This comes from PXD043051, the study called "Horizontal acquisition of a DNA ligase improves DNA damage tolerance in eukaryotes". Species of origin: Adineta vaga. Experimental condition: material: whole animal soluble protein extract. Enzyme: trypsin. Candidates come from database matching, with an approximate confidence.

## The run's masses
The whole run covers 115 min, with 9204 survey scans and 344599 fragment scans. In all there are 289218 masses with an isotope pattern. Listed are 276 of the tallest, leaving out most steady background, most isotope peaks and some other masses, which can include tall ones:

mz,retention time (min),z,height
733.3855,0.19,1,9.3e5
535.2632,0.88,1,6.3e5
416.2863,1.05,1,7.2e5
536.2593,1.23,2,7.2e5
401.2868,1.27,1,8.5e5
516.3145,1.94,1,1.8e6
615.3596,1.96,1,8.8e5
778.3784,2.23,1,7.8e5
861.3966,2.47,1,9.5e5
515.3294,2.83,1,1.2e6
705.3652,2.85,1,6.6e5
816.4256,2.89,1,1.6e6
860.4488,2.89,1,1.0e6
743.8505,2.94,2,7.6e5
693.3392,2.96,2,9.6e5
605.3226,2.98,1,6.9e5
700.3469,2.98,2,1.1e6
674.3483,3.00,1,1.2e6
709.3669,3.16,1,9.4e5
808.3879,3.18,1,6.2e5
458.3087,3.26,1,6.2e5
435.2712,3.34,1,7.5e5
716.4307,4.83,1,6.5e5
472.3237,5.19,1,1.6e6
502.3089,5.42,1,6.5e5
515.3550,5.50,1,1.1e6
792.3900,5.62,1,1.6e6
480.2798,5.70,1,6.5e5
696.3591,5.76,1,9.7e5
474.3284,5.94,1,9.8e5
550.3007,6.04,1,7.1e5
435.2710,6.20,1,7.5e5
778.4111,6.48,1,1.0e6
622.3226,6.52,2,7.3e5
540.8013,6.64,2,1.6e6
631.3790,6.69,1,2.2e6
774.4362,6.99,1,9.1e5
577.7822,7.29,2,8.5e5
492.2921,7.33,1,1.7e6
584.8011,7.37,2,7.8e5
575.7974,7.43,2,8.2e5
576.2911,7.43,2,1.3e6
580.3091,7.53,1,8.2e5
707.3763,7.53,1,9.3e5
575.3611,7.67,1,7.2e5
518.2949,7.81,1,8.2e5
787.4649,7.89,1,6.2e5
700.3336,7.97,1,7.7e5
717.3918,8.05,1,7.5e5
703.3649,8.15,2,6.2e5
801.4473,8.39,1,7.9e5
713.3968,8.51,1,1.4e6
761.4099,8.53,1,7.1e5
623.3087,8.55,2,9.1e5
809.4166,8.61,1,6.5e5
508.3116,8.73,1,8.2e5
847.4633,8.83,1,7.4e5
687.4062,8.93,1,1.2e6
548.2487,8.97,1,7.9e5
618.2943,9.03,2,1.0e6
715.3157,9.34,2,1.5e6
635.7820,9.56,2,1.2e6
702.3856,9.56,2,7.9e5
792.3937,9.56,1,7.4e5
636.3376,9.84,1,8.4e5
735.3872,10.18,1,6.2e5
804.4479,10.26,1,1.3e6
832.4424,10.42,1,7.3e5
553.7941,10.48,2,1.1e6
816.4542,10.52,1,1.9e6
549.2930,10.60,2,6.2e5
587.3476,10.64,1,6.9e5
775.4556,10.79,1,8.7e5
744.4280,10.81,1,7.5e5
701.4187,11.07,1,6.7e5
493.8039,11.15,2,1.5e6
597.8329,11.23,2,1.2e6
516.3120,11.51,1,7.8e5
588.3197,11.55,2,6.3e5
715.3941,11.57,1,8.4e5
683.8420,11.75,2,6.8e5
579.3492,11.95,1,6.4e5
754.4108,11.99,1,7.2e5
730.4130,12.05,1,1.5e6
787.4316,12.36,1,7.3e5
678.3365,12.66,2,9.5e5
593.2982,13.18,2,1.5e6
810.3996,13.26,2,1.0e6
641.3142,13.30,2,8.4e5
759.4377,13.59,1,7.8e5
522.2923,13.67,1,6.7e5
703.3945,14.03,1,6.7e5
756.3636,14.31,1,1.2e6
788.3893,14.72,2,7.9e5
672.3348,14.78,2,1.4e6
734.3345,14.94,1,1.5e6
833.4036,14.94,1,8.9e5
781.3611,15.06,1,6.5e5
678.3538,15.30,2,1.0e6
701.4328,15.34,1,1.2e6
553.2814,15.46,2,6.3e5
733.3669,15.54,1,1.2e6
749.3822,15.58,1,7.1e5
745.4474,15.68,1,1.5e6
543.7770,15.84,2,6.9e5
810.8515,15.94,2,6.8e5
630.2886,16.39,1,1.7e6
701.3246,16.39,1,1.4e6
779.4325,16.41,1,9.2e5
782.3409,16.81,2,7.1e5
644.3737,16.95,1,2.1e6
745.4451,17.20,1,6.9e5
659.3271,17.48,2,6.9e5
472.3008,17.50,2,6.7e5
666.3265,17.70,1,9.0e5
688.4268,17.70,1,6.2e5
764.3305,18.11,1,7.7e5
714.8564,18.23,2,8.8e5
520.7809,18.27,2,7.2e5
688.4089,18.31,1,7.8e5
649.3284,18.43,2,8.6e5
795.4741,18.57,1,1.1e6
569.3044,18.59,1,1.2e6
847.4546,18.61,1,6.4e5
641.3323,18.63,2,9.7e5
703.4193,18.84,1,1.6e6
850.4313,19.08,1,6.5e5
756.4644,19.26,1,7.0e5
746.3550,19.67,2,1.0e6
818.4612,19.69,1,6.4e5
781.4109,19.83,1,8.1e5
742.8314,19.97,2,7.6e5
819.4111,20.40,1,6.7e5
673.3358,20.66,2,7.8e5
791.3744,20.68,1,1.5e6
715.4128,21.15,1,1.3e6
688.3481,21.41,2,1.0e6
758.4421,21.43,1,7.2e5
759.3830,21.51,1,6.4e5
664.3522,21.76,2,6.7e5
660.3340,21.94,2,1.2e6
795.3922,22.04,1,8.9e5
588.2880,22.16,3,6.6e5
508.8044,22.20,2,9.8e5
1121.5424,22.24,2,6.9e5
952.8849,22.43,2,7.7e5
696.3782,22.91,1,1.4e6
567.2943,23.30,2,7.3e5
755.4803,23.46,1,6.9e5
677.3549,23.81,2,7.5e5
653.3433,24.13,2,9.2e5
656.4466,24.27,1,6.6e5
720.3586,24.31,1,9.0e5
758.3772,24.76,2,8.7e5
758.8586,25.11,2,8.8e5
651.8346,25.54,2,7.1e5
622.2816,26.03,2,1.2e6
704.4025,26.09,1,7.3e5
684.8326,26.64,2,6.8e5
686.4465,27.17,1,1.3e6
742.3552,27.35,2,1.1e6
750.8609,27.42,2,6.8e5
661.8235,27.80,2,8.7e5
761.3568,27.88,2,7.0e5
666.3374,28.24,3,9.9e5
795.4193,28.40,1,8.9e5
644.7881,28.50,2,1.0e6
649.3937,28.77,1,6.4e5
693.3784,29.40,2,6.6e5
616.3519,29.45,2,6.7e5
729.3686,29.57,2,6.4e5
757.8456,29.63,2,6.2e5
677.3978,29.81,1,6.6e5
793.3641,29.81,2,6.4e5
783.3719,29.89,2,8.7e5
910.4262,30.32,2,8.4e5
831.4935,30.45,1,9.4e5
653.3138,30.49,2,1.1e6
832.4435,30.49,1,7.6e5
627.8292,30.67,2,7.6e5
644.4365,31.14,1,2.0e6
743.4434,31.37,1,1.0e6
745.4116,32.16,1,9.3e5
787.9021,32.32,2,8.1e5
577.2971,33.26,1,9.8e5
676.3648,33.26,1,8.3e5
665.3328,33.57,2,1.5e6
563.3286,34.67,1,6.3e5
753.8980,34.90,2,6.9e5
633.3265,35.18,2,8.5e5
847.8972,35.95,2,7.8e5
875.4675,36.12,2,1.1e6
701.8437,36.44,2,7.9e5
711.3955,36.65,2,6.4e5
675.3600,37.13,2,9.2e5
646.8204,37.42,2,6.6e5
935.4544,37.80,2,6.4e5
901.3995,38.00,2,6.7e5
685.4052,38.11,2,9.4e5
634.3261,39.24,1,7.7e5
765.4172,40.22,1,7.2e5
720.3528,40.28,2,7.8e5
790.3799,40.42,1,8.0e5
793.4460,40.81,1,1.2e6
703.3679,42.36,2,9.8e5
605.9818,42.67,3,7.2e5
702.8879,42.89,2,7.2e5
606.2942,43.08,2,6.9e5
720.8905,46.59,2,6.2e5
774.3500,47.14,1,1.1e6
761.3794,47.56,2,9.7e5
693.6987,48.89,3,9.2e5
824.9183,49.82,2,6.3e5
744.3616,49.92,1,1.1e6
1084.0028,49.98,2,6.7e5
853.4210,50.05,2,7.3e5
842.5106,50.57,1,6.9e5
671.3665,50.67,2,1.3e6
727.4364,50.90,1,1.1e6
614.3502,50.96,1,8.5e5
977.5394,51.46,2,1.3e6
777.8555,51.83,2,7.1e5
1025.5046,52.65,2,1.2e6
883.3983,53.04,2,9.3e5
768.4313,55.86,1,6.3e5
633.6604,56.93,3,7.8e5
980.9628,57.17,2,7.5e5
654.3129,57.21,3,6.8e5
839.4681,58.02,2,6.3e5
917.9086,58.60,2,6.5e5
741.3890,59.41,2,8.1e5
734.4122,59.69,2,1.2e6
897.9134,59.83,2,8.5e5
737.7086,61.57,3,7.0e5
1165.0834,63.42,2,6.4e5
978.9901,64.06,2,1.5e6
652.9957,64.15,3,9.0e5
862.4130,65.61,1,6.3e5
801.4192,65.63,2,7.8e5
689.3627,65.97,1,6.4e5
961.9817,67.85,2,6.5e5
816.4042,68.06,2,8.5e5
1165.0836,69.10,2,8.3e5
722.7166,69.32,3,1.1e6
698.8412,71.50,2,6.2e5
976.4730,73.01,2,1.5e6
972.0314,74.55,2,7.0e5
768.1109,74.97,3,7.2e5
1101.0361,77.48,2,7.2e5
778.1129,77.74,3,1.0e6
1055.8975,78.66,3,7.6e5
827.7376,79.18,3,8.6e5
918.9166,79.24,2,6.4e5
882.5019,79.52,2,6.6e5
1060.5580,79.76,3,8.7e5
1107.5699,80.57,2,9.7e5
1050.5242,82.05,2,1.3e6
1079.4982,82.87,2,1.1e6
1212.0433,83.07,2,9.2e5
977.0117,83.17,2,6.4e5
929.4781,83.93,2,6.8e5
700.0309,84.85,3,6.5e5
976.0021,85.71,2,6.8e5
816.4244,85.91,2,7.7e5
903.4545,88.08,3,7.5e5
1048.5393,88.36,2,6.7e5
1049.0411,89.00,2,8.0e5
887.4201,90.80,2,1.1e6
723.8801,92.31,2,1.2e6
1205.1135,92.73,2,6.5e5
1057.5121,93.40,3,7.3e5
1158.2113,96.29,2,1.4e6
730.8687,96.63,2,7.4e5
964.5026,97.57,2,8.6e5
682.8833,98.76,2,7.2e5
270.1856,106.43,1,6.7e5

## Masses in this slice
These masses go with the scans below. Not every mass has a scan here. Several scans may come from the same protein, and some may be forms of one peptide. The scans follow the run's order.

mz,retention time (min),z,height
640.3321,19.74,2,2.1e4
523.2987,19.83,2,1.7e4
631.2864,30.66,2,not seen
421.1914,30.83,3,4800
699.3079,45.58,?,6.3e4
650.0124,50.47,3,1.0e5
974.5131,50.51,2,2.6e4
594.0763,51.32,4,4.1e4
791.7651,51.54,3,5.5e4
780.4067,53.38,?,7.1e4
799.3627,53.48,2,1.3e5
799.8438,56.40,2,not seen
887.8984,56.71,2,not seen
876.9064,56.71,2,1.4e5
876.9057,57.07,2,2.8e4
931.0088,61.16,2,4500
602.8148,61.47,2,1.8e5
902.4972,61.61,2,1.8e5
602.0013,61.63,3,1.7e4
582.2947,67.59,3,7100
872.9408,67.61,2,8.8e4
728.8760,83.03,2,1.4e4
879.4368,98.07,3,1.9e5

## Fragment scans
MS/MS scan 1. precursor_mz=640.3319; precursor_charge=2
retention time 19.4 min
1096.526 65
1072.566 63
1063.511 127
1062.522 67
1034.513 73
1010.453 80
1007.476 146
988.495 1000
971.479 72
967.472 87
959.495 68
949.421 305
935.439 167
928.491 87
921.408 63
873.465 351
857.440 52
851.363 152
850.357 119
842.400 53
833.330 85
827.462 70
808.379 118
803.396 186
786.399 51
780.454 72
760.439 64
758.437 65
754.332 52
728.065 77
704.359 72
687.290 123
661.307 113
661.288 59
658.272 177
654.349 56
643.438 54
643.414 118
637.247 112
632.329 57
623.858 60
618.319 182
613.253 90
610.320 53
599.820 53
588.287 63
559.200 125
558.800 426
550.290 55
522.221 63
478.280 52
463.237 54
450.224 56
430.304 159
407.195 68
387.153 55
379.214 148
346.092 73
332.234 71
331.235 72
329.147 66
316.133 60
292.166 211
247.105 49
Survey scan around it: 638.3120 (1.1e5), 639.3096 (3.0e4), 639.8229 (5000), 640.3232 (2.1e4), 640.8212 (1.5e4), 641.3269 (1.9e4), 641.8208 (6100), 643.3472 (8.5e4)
ID: YKDS[Formyl]NDVVIAK [leaning, 80%]; alternatively YKDS[Formyl]DNVVIAK [doubtful, 10%]
Protein: a variant or close relative of Protein disulfide-isomerase (XAT740_LOCUS34253, A0A815LE50, Adineta ricciae), if the peptide is right
What each peak is, taking the likeliest candidate: y(9) at 988.495, y(10)++ at 558.800, y(8) at 873.465, b(8) at 949.421, b(2) at 292.166, y(4) at 430.304, b(7) at 850.357, b(7)-NH3 at 833.330, a(9) at 1034.513, y(3) at 331.235, y(9)-NH3 at 971.479, b(3) at 407.195, b(9) at 1062.522, int. NDV at 329.147, y(7) at 758.437, b(4) at 522.221, y(10)-NH3++ at 550.290

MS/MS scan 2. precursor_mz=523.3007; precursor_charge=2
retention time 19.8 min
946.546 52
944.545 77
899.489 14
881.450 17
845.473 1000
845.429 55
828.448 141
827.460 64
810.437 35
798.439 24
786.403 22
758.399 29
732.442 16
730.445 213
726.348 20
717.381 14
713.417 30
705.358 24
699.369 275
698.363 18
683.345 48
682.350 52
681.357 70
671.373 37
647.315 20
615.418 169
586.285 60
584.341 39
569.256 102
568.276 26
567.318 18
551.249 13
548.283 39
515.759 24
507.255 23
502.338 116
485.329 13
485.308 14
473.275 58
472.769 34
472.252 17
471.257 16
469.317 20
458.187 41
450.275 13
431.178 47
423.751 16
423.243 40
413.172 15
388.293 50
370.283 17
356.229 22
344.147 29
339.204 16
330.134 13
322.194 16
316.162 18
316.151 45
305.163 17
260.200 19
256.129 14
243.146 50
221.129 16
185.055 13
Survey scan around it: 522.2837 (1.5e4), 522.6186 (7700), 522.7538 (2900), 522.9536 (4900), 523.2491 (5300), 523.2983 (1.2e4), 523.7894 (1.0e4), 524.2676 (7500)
ID: TVDDLNKLK [confident, 99%]
Protein: Protein disulfide-isomerase (XAT740_LOCUS34253, A0A815LE50, Adineta ricciae)
What each peak is: y(7) at 845.473, y(6) at 730.445, y(5) at 615.418, y(7)-NH3 at 828.448, y(4) at 502.338, y(8) at 944.545, y(7)-H2O at 827.460, int. NK at 243.146, y(3) at 388.293, b(4) at 431.178, b(3) at 316.151, int. DDLN at 458.187, y(7)++ at 423.243, y(8)++ at 472.769, y(6)-NH3 at 713.417, int. DDL at 344.147, int. LNK at 356.229, b(7) at 786.403, int. LNKL at 469.317, y(2) at 260.200, y(3)-H2O at 370.283, int. DLNK at 471.257, b(4)-H2O at 413.172, y(4)-NH3 at 485.308, b(8) at 899.489

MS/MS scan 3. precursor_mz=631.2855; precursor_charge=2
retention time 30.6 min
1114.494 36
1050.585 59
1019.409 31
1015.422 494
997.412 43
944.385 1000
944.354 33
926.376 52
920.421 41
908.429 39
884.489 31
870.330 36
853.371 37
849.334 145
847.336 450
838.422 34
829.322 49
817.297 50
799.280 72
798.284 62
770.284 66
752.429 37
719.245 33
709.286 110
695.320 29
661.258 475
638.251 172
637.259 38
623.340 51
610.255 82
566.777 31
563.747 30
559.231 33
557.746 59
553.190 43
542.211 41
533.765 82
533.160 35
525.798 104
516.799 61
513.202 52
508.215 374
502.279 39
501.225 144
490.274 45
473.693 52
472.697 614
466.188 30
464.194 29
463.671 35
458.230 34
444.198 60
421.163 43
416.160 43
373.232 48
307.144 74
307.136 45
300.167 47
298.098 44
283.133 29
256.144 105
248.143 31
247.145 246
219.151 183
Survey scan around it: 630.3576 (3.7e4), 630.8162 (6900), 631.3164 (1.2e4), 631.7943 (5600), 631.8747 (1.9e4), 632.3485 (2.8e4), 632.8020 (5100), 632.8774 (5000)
ID: FVAPWC[Carbamidomethyl]GHC[Carbamidomethyl]K [confident, 99%]
Protein: Protein disulfide-isomerase (XAT740_LOCUS34253, A0A815LE50, Adineta ricciae)
What each peak is: y(7) at 944.385, y(7)++ at 472.697, y(8) at 1015.422, y(5) at 661.258, y(6) at 847.336, y(8)++ at 508.215, b(2) at 247.145, a(2) at 219.151, int. PWC[Carbamidomethyl]GH at 638.251, y(4) at 501.225, y(2) at 307.144, int. PWC[Carbamidomethyl]GHC[Carbamidomethyl] at 798.284, y(3) at 444.198, y(9)++ at 557.746, b(3)-H2O at 300.167, int. HC[Carbamidomethyl] at 298.098, y(9) at 1114.494

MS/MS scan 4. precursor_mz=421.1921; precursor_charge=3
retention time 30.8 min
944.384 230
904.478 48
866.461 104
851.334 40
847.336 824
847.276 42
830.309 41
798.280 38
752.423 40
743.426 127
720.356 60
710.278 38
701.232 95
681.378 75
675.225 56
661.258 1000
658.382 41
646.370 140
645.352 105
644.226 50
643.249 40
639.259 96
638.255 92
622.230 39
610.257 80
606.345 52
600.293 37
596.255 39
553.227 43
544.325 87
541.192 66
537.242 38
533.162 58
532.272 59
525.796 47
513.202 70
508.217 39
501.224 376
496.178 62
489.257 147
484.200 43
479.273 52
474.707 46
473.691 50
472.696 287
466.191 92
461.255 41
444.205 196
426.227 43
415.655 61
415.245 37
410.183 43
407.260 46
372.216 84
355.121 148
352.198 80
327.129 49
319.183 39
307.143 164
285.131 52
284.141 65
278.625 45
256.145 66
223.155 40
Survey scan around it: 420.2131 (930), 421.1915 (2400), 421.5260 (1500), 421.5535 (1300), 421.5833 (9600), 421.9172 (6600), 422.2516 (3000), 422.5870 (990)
Same neutral mass as scan 3, in a different charge state and at about the same time. Shared peaks include scan 3's y(2), y(3), y(4), y(5), y(6), y(7), y(7)++ and y(8)++.
ID: FVAPWC[Carbamidomethyl]GHC[Carbamidomethyl]K [confident, 99%]
Protein: Protein disulfide-isomerase (XAT740_LOCUS34253, A0A815LE50, Adineta ricciae)
What each peak is: y(5) at 661.258, y(6) at 847.336, y(4) at 501.224, y(7)++ at 472.696, y(7) at 944.384, y(3) at 444.205, y(2) at 307.143, int. C[Carbamidomethyl]GH at 355.121, int. PWC[Carbamidomethyl]GH at 638.255, int. PW-CO at 256.145, int. PW at 284.141, y(6)-NH3++ at 415.655, y(5)-NH3 at 644.226, y(4)-NH3 at 484.200, y(6)-NH3 at 830.309, y(8)++ at 508.217, int. PWC[Carbamidomethyl]GHC[Carbamidomethyl] at 798.280

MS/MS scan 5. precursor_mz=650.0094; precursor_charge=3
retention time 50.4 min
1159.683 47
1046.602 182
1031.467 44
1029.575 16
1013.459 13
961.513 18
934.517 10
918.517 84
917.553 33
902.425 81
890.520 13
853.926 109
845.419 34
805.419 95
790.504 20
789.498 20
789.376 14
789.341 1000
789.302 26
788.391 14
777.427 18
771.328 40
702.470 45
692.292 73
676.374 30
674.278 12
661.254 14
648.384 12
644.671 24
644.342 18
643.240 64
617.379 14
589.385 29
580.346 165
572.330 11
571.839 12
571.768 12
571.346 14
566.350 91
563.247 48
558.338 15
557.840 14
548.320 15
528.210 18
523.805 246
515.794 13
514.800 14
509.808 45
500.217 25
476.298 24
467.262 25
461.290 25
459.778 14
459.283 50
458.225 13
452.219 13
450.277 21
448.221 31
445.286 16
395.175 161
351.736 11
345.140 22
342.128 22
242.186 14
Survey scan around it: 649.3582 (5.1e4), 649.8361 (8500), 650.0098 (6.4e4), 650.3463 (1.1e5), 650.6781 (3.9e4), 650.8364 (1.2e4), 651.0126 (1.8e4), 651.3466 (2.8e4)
ID: LKPHLLSQEIPEDWDK [confident, 99%]
Protein: a variant or close relative of Protein disulfide-isomerase (XAT740_LOCUS34253, A0A815LE50, Adineta ricciae)
What each peak is: y(6) at 789.341, b(9)++ at 523.805, b(9) at 1046.602, b(10)++ at 580.346, y(6)++ at 395.175, y(14)++ at 853.926, y(7) at 902.425, y(5) at 692.292, int. PEDWD at 643.240, b(8)++ at 459.283, y(4) at 563.247, b(10) at 1159.683, b(6) at 702.470, y(8) at 1031.467, y(6)-H2O at 771.328, y(14)-NH3++ at 845.419, b(8) at 917.553, y(3) at 448.221, int. PHLLSQ at 676.374, b(5) at 589.385, int. PHLL at 461.290, parent-NH3+++ iso1 at 644.671, b(4) at 476.298, int. PED at 342.128, int. SQE at 345.140, b(8)-H2O++ at 450.277, b(7) iso1 at 790.504, b(7) at 789.498, int. PEDW at 528.210, parent-NH3+++ at 644.342, b(9)-NH3 at 1029.575, int. PHLLS at 548.320, b(10)-H2O++ at 571.346, b(2) at 242.186, b(9)-H2O++ at 514.800, int. LSQE at 458.225, y(8)-H2O at 1013.459, y(5)-H2O at 674.278, b(10)-NH3++ at 571.839, b(6)++ at 351.736

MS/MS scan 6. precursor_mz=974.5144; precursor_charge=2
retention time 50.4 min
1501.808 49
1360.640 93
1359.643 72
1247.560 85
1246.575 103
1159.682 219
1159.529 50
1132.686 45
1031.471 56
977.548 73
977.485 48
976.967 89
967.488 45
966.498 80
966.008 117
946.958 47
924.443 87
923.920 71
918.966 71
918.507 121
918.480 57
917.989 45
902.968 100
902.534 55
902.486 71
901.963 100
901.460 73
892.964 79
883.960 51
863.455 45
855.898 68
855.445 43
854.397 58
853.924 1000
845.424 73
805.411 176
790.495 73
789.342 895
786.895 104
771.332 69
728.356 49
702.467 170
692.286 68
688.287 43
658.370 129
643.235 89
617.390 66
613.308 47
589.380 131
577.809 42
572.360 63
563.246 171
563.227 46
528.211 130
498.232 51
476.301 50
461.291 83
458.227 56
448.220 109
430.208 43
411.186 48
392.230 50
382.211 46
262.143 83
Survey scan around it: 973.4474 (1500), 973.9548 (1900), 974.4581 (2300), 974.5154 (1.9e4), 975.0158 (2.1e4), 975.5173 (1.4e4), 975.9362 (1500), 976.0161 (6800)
The same neutral mass as scan 5, in a different charge state and at about the same time. The peaks in common include scan 5's b(6), b(10), y(3), y(4), y(5), y(6), y(8) and y(14)++.
ID: LKPHLLSQEIPEDWDK [confident, 99%]
Protein: a variant or close relative of Protein disulfide-isomerase (XAT740_LOCUS34253, A0A815LE50, Adineta ricciae)
What each peak is: y(14)++ at 853.924, y(6) at 789.342, b(10) at 1159.682, y(4) at 563.246, b(6) at 702.467, b(5) at 589.380, int. PEDW at 528.211, parent-NH3++ at 966.008, y(3) at 448.220, y(10) at 1246.575, b(15)++ iso1 at 901.963, y(11) iso1 at 1360.640, int. PEDWD at 643.235, y(2) at 262.143, int. PHLL at 461.291, b(15)++ at 901.460, y(11) at 1359.643, y(6)-H2O at 771.332, y(5) at 692.286, b(5)-NH3 at 572.360, int. LSQE at 458.227, y(8) at 1031.471, y(9) at 1159.529, b(4) at 476.301, y(12)-NH3++ at 728.356, y(3)-H2O at 430.208

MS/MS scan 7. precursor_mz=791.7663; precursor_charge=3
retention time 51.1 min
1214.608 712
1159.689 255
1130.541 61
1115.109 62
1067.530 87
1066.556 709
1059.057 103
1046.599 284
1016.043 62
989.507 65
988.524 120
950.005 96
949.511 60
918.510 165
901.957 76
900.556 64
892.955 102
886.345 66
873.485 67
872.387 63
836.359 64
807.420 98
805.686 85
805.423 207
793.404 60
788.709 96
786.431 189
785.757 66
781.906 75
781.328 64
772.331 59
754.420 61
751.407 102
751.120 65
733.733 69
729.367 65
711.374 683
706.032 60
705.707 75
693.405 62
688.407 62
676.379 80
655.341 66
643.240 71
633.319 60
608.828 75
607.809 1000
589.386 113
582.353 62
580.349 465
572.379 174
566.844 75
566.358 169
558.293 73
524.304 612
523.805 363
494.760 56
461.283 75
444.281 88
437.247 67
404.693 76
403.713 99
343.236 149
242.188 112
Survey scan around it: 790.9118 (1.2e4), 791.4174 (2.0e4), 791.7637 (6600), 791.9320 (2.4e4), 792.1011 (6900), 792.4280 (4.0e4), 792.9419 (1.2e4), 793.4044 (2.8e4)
ID: LKPHLLTQDLPEDWDKTPVK [fairly confident, 85%]
What each peak is: y(10)++ at 607.809, y(10) at 1214.608, y(18)++ at 1066.556, y(18)+++ at 711.374, b(10)++ at 580.349, b(9)++ at 523.805, b(9) at 1046.599, b(10) at 1159.689, y(5) at 572.379, y(3) at 343.236, y(8) at 988.524, b(5) at 589.386, b(2) at 242.188, y(15)++ at 892.955, y(16)++ iso1 at 950.005, y(4) at 444.281, int. PEDWD at 643.240, y(7) at 873.485, y(7)++ at 437.247, parent-H2O+++ at 785.757, y(11)-H2O++ at 655.341, b(12)++ at 693.405, b(17)++ at 1016.043, y(16)++ at 949.511, y(8)++ at 494.760

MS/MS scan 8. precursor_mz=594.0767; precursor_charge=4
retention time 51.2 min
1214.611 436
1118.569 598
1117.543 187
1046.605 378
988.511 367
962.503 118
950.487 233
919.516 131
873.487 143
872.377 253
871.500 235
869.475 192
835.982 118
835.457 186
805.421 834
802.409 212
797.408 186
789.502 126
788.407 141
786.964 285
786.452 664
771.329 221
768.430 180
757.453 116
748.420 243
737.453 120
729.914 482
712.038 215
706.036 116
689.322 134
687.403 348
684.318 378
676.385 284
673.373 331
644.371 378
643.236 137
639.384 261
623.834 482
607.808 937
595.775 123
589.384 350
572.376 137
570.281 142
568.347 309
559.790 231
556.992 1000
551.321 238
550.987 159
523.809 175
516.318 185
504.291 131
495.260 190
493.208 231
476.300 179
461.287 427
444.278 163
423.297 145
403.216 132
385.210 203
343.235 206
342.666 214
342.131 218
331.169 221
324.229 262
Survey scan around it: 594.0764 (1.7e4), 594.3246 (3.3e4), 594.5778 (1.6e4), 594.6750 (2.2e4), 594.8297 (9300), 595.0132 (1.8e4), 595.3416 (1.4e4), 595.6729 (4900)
Same neutral mass as scan 7, at another charge and at about the same time. Recurring here: that scan's b(9)++, y(3), y(4), y(5), y(7), y(8), y(10) and y(10)++.
ID: LKPHLLTQDLPEDWDKTPVK [leaning, 75%]; alternatively LKPHLLSQEIPEDWDKTPVK [doubtful, 15%]
What each peak is, taking the likeliest candidate: y(10)++ at 607.808, y(10) at 1214.611, int. PHLL at 461.287, b(9) at 1046.605, y(8) at 988.511, b(5) at 589.384, y(6) at 687.403, int. PEDWDK at 771.329, int. PED at 342.131, y(3) at 343.235, y(9) at 1117.543, b(4) at 476.300, b(9)++ at 523.809, y(4) at 444.278, y(7) at 873.487, y(5) at 572.376, int. PEDWD at 643.236

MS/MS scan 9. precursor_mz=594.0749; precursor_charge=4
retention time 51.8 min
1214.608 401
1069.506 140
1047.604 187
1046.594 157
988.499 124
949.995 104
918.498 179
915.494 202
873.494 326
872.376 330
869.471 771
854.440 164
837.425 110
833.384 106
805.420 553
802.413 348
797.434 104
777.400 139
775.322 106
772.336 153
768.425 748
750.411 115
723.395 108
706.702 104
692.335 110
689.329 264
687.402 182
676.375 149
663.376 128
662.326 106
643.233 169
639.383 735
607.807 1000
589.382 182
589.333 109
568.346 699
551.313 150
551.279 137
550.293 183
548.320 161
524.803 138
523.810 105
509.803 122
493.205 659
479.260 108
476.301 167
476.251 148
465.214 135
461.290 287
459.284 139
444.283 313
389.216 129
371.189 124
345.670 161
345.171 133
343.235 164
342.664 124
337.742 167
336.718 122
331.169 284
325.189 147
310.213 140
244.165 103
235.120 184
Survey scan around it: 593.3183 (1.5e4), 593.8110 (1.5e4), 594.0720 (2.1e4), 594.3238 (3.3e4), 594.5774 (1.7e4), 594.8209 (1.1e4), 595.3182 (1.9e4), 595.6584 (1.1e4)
The same neutral mass as scan 7, at another charge. The peaks in common include that scan's b(5), b(9), b(9)++, y(3), y(4), y(7), y(10) and y(10)++.
ID: LKPHLLTQDLPEDWDKTPVK [leaning, 75%]; alternatively LKPHLLSQEIPEDWDKTPVK [doubtful, 15%]
What each peak is, taking the likeliest candidate: y(10)++ at 607.807, y(10) at 1214.608, y(7) at 873.494, y(4) at 444.283, int. PHLL at 461.290, b(9) iso1 at 1047.604, b(5) at 589.382, y(6) at 687.402, int. PEDWD at 643.233, b(4) at 476.301, y(3) at 343.235, b(9) at 1046.594, y(8) at 988.499, b(9)++ at 523.810

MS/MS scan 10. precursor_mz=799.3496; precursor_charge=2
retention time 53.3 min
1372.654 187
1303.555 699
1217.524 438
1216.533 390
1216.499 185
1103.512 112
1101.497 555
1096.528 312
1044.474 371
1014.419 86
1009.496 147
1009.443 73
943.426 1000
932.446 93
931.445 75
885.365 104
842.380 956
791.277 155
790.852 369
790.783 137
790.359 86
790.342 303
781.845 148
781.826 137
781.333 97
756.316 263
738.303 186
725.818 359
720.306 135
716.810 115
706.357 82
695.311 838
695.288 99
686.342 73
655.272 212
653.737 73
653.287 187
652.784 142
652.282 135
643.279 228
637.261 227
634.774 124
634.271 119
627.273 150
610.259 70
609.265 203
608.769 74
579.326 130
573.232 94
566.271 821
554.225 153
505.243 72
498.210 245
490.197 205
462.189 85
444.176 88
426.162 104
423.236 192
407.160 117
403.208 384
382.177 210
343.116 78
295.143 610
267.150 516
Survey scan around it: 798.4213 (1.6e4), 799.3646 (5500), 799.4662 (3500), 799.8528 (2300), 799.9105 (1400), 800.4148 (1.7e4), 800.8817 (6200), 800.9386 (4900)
ID: FFSDGTTFEYNGGR [confident, 99%]
Protein: a variant or close relative of Protein disulfide-isomerase (XAT740_LOCUS34253, A0A815LE50, Adineta ricciae)
What each peak is: y(8) at 943.426, y(7) at 842.380, y(6) at 695.311, y(5) at 566.271, y(12) at 1303.555, b(2) at 295.143, y(10) at 1101.497, a(2) at 267.150, y(11) at 1216.533, y(4) at 403.208, y(9) at 1044.474, y(13)++ at 725.818, parent-H2O++ at 790.342, b(7) at 756.316, y(12)-H2O++ at 643.279, b(6)-H2O at 637.261, b(6) at 655.272, b(3) at 382.177, y(12)++ iso2 at 653.287, b(7)-H2O at 738.303, b(5) at 554.225, a(6) at 627.273, y(12)++ iso1 at 652.784, y(12)++ at 652.282, y(13)-H2O++ at 716.810, b(9)-H2O at 1014.419, y(11)++ at 608.769

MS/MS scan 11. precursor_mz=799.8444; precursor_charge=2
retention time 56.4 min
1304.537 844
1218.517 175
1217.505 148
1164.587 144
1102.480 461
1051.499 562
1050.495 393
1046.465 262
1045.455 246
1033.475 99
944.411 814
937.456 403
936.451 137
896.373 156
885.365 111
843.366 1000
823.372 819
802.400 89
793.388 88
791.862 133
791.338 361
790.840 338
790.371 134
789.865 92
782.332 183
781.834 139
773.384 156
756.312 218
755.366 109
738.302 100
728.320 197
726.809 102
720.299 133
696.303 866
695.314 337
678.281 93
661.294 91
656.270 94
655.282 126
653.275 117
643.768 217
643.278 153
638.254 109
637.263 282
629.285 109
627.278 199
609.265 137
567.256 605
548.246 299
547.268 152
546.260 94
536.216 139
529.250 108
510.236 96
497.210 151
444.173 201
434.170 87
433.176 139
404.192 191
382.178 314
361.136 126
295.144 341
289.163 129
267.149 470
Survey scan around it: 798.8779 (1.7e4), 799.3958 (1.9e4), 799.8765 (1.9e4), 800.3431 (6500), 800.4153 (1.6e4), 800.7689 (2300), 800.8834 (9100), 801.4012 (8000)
Relative to scan 10, this peptide measures about 0.99 Da heavier. Recurring here: scan 10's b(2), b(3), b(6) and b(7). Shifted by that mass: that scan's y(4) to 404.192, y(5) to 567.256, y(6) to 696.303, y(7) to 843.366, y(8) to 944.411.
ID: FFSDGTTFEYN[Deamidated]GGR [confident, 99%]
Protein: a variant or close relative of Protein disulfide-isomerase (XAT740_LOCUS34253, A0A815LE50, Adineta ricciae)
What each peak is: y(7) at 843.366, y(6) at 696.303, y(12) at 1304.537, y(8) at 944.411, y(5) at 567.256, a(2) at 267.149, y(10) at 1102.480, parent-NH3++ at 791.338, b(2) at 295.144, parent-H2O++ at 790.840, b(3) at 382.178, b(6)-H2O at 637.263, y(9) iso1 at 1046.465, y(9) at 1045.455, b(7) at 756.312, y(12)-H2O++ at 643.768, a(6) at 627.278, y(4) at 404.192, y(11) iso1 at 1218.517, b(4) at 497.210, y(11) at 1217.505, b(5)-H2O at 536.216, y(11)++ at 609.265, y(3) at 289.163, int. SDGT at 361.136, b(6) at 655.282, b(8)-H2O at 885.365, b(7)-H2O at 738.302, y(6)-H2O at 678.281

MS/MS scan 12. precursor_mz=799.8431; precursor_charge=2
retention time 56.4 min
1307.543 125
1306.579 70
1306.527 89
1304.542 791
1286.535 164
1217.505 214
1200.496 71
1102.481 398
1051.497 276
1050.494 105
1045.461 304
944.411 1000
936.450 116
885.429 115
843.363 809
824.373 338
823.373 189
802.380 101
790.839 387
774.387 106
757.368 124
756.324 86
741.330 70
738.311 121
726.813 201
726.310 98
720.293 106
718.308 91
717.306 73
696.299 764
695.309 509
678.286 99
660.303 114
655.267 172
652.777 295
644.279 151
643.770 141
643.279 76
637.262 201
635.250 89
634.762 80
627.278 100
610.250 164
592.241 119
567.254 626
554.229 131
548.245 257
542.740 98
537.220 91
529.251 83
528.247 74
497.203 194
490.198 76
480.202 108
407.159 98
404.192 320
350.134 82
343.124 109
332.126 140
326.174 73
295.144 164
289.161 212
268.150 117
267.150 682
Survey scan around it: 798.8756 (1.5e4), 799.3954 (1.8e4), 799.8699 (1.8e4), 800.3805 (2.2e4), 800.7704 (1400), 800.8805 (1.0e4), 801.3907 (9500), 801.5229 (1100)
Same precursor as scan 11 and at about the same time. The peaks in common include that scan's y(5), y(6), y(7), y(8), y(9), y(10), y(11) and y(12).
ID: FFSDGTTFEYN[Deamidated]GGR [confident, 99%]
Protein: a variant or close relative of Protein disulfide-isomerase (XAT740_LOCUS34253, A0A815LE50, Adineta ricciae)
What each peak is: y(8) at 944.411, y(7) at 843.363, y(12) at 1304.542, y(6) at 696.299, a(2) at 267.150, y(5) at 567.254, y(10) at 1102.481, parent-H2O++ at 790.839, y(4) at 404.192, y(9) at 1045.461, y(12)++ at 652.777, y(11) at 1217.505, y(3) at 289.161, b(6)-H2O at 637.262, b(4) at 497.203, b(6) at 655.267, y(12)-H2O at 1286.535, b(2) at 295.144, y(12)-H2O++ at 643.770, int. FSD-H2O at 332.126, b(5) at 554.229, b(7)-H2O at 738.311, a(6) at 627.278, y(6)-H2O at 678.286, int. FSDG at 407.159, y(10)-H2O++ at 542.740, y(13)++ at 726.310, b(7) at 756.324, int. FSD at 350.134, y(13)-H2O++ at 717.306, y(11)-NH3 at 1200.496

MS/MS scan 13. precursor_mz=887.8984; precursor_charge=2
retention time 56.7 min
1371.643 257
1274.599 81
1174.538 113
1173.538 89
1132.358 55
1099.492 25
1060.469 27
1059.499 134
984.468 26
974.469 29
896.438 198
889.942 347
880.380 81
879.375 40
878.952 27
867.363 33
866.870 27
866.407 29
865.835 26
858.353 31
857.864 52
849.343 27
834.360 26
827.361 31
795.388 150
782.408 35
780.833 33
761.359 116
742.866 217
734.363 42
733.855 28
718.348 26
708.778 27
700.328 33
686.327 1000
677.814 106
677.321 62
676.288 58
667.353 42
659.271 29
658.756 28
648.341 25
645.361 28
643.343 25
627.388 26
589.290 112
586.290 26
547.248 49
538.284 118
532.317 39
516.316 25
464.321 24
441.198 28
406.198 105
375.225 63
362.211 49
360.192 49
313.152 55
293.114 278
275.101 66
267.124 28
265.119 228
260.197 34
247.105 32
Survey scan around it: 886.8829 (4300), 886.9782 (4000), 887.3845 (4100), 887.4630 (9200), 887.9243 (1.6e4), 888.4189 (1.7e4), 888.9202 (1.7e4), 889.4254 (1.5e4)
ID: TLFVAIDSDDEENER + a sodium ion in place of a proton (+21.982 Da) (site open) [tentative, 40%]
Protein: a variant or close relative of Protein disulfide-isomerase (XAT740_LOCUS34253, A0A815LE50, Adineta ricciae), if the peptide is right
What each peak is: y(5) at 676.288, y(4) at 547.248, b(3) at 362.211, parent-NH3++ at 879.375, b(5) at 532.317, b(7) at 782.408, y(13)++ at 780.833, y(5)-NH3 at 659.271, b(9) at 984.468, b(6)-H2O at 627.388, b(10) at 1099.492

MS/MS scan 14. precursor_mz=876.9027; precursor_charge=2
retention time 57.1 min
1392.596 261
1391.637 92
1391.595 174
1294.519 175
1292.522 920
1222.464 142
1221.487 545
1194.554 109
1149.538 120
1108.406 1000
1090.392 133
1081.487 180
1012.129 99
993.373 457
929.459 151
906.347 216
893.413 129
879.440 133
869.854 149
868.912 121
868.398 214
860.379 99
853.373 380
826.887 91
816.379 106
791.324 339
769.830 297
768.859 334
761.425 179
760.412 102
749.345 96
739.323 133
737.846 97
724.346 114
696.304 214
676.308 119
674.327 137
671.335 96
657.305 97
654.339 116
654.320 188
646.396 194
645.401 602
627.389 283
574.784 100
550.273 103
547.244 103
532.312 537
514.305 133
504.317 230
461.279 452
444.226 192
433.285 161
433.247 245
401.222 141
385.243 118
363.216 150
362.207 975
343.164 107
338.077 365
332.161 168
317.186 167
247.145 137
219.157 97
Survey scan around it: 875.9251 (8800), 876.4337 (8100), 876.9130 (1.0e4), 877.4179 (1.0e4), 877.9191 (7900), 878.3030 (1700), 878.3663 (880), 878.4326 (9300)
ID: TLFVAIDSDDEENER [confident, 99%]
Protein: a variant or close relative of Protein disulfide-isomerase (XAT740_LOCUS34253, A0A815LE50, Adineta ricciae)
What each peak is: y(9) at 1108.406, b(3) at 362.207, y(11) at 1292.522, b(6) at 645.401, y(10) at 1221.487, b(5) at 532.312, y(8) at 993.373, b(4) at 461.279, y(6) at 791.324, y(13)++ at 769.830, b(6)-H2O at 627.389, y(12) iso1 at 1392.596, a(5) at 504.317, y(7) at 906.347, parent-NH3++ at 868.398, y(12)++ at 696.304, y(12) at 1391.595, a(4) at 433.285, int. FV at 247.145, b(5)-H2O at 514.305, y(9)-H2O at 1090.392, y(4) at 547.244, b(7) at 760.412

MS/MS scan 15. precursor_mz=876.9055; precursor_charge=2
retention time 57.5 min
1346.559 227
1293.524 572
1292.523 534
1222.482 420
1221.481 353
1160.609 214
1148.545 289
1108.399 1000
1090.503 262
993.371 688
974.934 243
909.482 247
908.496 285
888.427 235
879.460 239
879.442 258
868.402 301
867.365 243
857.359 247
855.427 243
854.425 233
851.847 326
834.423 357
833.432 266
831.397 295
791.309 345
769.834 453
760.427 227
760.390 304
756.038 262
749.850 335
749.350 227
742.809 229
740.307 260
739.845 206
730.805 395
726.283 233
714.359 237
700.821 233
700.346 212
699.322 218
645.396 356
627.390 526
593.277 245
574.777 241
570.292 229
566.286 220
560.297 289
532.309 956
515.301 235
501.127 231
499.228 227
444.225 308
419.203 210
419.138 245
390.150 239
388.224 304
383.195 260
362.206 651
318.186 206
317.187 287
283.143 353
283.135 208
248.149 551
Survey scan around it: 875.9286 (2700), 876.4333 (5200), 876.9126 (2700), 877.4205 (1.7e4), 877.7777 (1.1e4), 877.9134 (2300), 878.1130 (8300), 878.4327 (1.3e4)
Same precursor as scan 14 and at about the same time. Shared peaks include that scan's b(6), b(7), y(6), y(8), y(9), y(10), y(11) and y(13)++.
ID: TLFVAIDSDDEENER [confident, 99%]
Protein: a variant or close relative of Protein disulfide-isomerase (XAT740_LOCUS34253, A0A815LE50, Adineta ricciae)
What each peak is: y(9) at 1108.399, b(5) at 532.309, y(8) at 993.371, b(3) at 362.206, y(11) iso1 at 1293.524, y(11) at 1292.523, b(6)-H2O at 627.390, y(13)++ at 769.834, y(10) iso1 at 1222.482, b(6) at 645.396, y(10) at 1221.481, y(6) at 791.309, b(7) at 760.427

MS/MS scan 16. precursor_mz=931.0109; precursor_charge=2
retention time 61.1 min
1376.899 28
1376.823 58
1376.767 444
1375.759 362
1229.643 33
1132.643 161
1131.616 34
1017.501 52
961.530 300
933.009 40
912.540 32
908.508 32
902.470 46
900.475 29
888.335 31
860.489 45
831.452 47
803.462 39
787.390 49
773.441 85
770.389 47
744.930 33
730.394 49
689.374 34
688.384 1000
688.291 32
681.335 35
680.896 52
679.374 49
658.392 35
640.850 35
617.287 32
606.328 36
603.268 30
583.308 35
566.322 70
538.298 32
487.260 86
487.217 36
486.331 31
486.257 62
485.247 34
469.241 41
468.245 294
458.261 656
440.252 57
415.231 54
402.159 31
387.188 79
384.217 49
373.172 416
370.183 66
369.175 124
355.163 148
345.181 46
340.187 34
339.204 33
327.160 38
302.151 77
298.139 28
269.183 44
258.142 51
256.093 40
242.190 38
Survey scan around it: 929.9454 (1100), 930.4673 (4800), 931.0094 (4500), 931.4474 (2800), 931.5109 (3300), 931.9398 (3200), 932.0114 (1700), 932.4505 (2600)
ID: TVDGIPFGITSNK[Carbamidomethyl]DVLK [tentative, 60%]
Protein: Protein disulfide-isomerase (XAT740_LOCUS34253, A0A815LE50, Adineta ricciae), if the peptide is right
What each peak is: y(12)++ at 688.384, a(5) at 458.261, y(12) iso1 at 1376.767, b(4) at 373.172, y(12) at 1375.759, y(8) at 961.530, b(5)-H2O at 468.245, b(4)-H2O at 355.163, y(6) at 773.441, int. PFG at 302.151, y(10)++ at 566.322, b(5) at 486.257, int. GIPF at 415.231, y(12)-H2O++ at 679.374, b(8) at 787.390, y(7) at 860.489, b(6) at 583.308, y(10) at 1131.616, y(13)++ at 744.930, b(9) at 900.475, b(3)-H2O at 298.139

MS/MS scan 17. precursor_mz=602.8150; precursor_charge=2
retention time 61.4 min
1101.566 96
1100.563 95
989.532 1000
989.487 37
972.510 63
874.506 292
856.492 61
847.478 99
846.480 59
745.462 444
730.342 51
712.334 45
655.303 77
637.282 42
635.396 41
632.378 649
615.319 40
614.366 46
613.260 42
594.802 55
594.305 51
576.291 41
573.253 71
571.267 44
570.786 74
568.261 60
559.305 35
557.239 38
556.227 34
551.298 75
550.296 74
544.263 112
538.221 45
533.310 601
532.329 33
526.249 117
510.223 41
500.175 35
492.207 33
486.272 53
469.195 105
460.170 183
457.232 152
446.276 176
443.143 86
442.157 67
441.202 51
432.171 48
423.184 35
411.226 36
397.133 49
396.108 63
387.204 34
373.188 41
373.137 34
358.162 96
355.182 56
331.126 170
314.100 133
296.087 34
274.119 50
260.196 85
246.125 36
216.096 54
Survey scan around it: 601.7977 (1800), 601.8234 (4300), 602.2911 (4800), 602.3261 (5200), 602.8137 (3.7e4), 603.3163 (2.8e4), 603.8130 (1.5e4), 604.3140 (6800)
ID: unidentified

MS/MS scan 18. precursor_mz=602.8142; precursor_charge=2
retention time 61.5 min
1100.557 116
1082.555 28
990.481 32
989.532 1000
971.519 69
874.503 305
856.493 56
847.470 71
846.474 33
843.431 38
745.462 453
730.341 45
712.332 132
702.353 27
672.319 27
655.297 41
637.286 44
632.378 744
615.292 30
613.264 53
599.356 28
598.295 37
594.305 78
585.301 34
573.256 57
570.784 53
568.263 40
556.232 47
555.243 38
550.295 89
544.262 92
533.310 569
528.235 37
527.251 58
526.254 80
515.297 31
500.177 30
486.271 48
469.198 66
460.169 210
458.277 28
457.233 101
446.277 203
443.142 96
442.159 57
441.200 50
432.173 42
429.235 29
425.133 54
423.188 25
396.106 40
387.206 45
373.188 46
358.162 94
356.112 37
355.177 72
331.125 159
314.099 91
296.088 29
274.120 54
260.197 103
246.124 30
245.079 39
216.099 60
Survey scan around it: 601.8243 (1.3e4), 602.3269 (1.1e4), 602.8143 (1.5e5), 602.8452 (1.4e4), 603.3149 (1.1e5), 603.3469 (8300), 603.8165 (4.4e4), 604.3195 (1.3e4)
ID: unknown

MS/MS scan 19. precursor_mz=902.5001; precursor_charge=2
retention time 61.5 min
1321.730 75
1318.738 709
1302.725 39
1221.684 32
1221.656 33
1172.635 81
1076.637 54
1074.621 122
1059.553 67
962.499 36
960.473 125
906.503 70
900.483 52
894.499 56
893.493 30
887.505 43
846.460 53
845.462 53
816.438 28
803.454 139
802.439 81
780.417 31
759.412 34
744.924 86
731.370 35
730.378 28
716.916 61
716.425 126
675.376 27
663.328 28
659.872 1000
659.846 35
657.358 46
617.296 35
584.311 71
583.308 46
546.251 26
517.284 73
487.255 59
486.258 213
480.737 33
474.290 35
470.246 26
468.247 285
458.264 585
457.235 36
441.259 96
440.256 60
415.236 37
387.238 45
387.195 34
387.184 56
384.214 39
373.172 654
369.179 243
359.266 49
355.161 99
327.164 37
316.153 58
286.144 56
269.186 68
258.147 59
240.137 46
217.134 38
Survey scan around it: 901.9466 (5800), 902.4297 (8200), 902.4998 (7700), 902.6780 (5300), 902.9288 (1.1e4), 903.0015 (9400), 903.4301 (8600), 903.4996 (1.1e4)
ID: TVDGIPFGITSNKDVLK [confident, 99%]
Protein: Protein disulfide-isomerase (XAT740_LOCUS34253, A0A815LE50, Adineta ricciae)
What each peak is: y(12)++ at 659.872, y(12) at 1318.738, b(4) at 373.172, a(5) at 458.264, b(5)-H2O at 468.247, b(5) at 486.258, y(6) at 716.425, y(10) at 1074.621, b(4)-H2O at 355.161, y(14)++ at 744.924, y(15)++ at 802.439, b(3) at 316.153, b(9) at 900.483, y(3) at 359.266, b(6) at 583.308, int. GIPF at 415.236, y(4) at 474.290, y(11) at 1221.684, parent-H2O++ at 893.493, b(7) at 730.378

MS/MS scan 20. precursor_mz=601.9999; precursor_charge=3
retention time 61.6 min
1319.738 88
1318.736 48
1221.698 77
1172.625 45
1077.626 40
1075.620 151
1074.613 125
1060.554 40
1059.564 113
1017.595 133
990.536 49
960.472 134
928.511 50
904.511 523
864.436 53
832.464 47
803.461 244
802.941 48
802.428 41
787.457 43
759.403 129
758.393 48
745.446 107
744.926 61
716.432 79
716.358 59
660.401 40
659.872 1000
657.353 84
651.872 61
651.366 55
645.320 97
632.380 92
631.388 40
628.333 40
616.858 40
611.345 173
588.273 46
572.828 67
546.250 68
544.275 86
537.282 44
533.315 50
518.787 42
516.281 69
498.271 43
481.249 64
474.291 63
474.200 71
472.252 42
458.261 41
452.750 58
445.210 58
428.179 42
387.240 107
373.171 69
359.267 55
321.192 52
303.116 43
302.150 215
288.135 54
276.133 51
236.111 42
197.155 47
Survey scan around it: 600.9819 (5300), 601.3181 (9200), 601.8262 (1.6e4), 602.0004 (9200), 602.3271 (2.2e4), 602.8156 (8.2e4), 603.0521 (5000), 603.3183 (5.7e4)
Same neutral mass as scan 19, in a different charge state and at about the same time. Recurring here: that scan's y(4), y(6), y(10), y(11), y(12), y(12)++, y(14)++ and y(15)++.
ID: TVDGIPFGITSNKDVLK [confident, 99%]
Protein: Protein disulfide-isomerase (XAT740_LOCUS34253, A0A815LE50, Adineta ricciae)
What each peak is: y(12)++ at 659.872, y(8) at 904.511, y(7) at 803.461, int. PFG at 302.150, y(11)++ at 611.345, y(10) iso1 at 1075.620, y(9) at 1017.595, y(10) at 1074.613, y(6) at 716.432, y(11) at 1221.698, int. PFGIT at 516.281, b(4) at 373.171, y(4) at 474.291, y(12)-NH3++ iso1 at 651.872, y(14)++ at 744.926, y(3) at 359.267, y(12)-NH3++ at 651.366, y(12) at 1318.736, y(15)++ at 802.428

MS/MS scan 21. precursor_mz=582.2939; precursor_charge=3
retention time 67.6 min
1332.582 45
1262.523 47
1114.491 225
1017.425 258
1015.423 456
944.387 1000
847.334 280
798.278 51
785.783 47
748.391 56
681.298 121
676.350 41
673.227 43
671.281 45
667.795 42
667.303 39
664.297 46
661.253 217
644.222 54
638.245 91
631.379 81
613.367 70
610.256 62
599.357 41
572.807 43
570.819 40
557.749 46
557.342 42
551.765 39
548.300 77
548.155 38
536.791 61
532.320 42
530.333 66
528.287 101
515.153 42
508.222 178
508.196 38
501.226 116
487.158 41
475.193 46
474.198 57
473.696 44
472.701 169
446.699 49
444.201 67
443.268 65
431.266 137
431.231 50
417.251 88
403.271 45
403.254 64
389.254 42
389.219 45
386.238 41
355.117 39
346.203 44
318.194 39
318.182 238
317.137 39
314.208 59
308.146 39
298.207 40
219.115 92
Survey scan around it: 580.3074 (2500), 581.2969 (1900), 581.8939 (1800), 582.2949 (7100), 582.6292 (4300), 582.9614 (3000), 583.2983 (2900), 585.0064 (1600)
Against scan 3, the neutral mass is about 483.30 Da heavier. Recurring here: that scan's y(5), y(6), y(7), y(7)++, y(8), y(8)++, y(9) and y(9)++.
ID: TVLVAFVAPWC[Carbamidomethyl]GHC[Carbamidomethyl]K [confident, 99%]
Protein: a variant or close relative of Protein disulfide-isomerase (XAT740_LOCUS34253, A0A815LE50, Adineta ricciae)
What each peak is: y(7) at 944.387, y(8) at 1015.423, y(6) at 847.334, int. VAF at 318.182, y(9) at 1114.491, y(5) at 661.253, y(8)++ at 508.222, y(7)++ at 472.701, int. LVAF at 431.266, y(4) at 501.226, int. AF at 219.115, int. VAFV at 417.251, b(6) at 631.379, b(6)-H2O at 613.367, y(3) at 444.201, b(3) at 314.208, y(5)-NH3 at 644.222, int. PWC[Carbamidomethyl]GHC[Carbamidomethyl] at 798.278, y(9)++ at 557.749, y(11) at 1332.582, int. AFVA at 389.219, int. C[Carbamidomethyl]GH at 355.117

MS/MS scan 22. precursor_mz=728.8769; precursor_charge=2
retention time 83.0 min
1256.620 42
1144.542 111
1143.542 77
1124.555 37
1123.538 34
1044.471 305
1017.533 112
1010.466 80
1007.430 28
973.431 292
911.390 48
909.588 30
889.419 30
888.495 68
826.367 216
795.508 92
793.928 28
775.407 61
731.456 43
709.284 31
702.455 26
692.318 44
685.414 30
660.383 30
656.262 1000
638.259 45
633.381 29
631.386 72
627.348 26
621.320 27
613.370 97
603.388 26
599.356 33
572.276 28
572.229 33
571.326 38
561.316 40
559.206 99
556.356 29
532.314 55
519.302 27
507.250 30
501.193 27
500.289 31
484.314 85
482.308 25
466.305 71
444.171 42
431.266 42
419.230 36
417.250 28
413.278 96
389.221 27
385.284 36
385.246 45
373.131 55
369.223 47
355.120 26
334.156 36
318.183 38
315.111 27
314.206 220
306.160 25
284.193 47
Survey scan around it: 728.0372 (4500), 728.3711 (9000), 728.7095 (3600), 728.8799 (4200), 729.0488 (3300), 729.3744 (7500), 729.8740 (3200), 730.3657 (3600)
Compared with scan 21, the neutral mass is about 288.12 Da lighter. Shared peaks include scan 21's b(3) and b(6). Shifted by that mass: scan 21's y(5) to 373.131 (y(3) here), y(6) to 559.206 (y(4) here), y(7) to 656.262 (y(5) here), y(9) to 826.367 (y(7) here), y(11) to 1044.471 (y(9) here).
ID: TVLVAFVAPWC[Carbamidomethyl]GH [confident, 99%]
Protein: a variant or close relative of Protein disulfide-isomerase (XAT740_LOCUS34253, A0A815LE50, Adineta ricciae)
What each peak is: y(5) at 656.262, y(9) at 1044.471, y(8) at 973.431, b(3) at 314.206, y(7) at 826.367, y(4) at 559.206, b(6)-H2O at 613.370, b(4) at 413.278, b(5) at 484.314, y(10) at 1143.542, b(6) at 631.386, b(5)-H2O at 466.305, y(3) at 373.131, int. LVAF at 431.266, y(11) at 1256.620, int. PWC[Carbamidomethyl] at 444.171, int. VAF at 318.183, a(4) at 385.284, int. VAFV at 417.250, y(10)++ at 572.276, int. PWC[Carbamidomethyl]G at 501.193, int. AFVA at 389.221, y(3)-H2O at 355.120, a(6) at 603.388

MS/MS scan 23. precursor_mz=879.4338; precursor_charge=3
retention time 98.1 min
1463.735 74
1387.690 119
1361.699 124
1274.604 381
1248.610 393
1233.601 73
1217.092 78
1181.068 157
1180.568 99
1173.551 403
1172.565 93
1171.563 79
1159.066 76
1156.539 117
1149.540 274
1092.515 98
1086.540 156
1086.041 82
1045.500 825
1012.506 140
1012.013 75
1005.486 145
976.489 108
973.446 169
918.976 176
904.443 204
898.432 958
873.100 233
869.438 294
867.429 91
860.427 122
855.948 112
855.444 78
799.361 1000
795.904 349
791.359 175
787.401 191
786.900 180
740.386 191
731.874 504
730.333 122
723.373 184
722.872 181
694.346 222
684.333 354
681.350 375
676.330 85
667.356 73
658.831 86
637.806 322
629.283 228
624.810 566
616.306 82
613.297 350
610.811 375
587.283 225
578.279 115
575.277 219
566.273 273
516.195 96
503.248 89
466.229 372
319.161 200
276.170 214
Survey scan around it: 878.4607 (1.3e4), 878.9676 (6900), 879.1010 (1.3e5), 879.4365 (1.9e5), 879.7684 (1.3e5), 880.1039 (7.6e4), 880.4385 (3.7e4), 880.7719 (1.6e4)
ID: FKPESSDITSGVLSSFVDAFFNGK[Carbamidomethyl] [doubtful, 30%]; alternatively FKPESSDITSGVLSSFVD[Carbamidomethyl]AFFNGK [doubtful, 5%]
Protein: a variant or close relative of Protein disulfide-isomerase (XAT740_LOCUS34253, A0A815LE50, Adineta ricciae), if the peptide is right
What each peak is, taking the likeliest candidate: b(12)++ at 624.810, b(12) at 1248.610, b(13)++ at 681.350, b(11) at 1149.540, b(11)-H2O++ at 566.273, b(11)++ at 575.277, b(2) at 276.170, b(8) at 904.443, b(7) at 791.359, y(22)++ at 1181.068, b(9) at 1005.486, b(13) at 1361.699, b(10) at 1092.515, int. PESSD at 516.195, y(22)-NH3++ at 1172.565, b(9)++ at 503.248, b(6) at 676.330, b(23)++ at 1217.092

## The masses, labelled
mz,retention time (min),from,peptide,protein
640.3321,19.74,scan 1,YKDS[Formyl]NDVVIAK (uncertain),"a variant or close relative of Protein disulfide-isomerase (A0A815LE50), if the peptide is right"
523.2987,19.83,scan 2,TVDDLNKLK,Protein disulfide-isomerase (A0A815LE50)
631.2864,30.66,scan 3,FVAPWC[Carbamidomethyl]GHC[Carbamidomethyl]K,Protein disulfide-isomerase (A0A815LE50)
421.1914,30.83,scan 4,FVAPWC[Carbamidomethyl]GHC[Carbamidomethyl]K,Protein disulfide-isomerase (A0A815LE50)
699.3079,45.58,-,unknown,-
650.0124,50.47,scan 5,LKPHLLSQEIPEDWDK,a variant or close relative of Protein disulfide-isomerase (A0A815LE50)
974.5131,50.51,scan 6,LKPHLLSQEIPEDWDK,a variant or close relative of Protein disulfide-isomerase (A0A815LE50)
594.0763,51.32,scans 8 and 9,LKPHLLTQDLPEDWDKTPVK (uncertain),-
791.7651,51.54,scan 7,LKPHLLTQDLPEDWDKTPVK,-
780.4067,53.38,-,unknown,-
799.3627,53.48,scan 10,FFSDGTTFEYNGGR,a variant or close relative of Protein disulfide-isomerase (A0A815LE50)
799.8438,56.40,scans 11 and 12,FFSDGTTFEYN[Deamidated]GGR,a variant or close relative of Protein disulfide-isomerase (A0A815LE50)
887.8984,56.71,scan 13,TLFVAIDSDDEENER with a sodium ion in place of a proton (+21.982 Da); the site is not settled (only a guess),"a variant or close relative of Protein disulfide-isomerase (A0A815LE50), if the peptide is right"
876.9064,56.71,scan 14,TLFVAIDSDDEENER,a variant or close relative of Protein disulfide-isomerase (A0A815LE50)
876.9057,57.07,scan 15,TLFVAIDSDDEENER,a variant or close relative of Protein disulfide-isomerase (A0A815LE50)
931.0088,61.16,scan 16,TVDGIPFGITSNK[Carbamidomethyl]DVLK (uncertain),"Protein disulfide-isomerase (A0A815LE50), if the peptide is right"
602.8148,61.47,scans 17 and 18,unknown,-
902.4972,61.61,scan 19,TVDGIPFGITSNKDVLK,Protein disulfide-isomerase (A0A815LE50)
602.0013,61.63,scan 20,TVDGIPFGITSNKDVLK,Protein disulfide-isomerase (A0A815LE50)
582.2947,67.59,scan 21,TVLVAFVAPWC[Carbamidomethyl]GHC[Carbamidomethyl]K,a variant or close relative of Protein disulfide-isomerase (A0A815LE50)
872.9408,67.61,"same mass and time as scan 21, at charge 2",TVLVAFVAPWC[Carbamidomethyl]GHC[Carbamidomethyl]K,a variant or close relative of Protein disulfide-isomerase (A0A815LE50)
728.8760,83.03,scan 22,TVLVAFVAPWC[Carbamidomethyl]GH,a variant or close relative of Protein disulfide-isomerase (A0A815LE50)
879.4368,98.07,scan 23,FKPESSDITSGVLSSFVDAFFNGK[Carbamidomethyl] (only a guess),"a variant or close relative of Protein disulfide-isomerase (A0A815LE50), if the peptide is right"

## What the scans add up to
- Scans 2, 3, 4, 5, 6, 10, 11, 12, 14, 15, 19, 20, 21 and 22: 8 peptides of Protein disulfide-isomerase (XAT740_LOCUS34253, A0A815LE50, Adineta ricciae) or of its close relatives. Scans 1, 13, 16 and 23 may belong here too.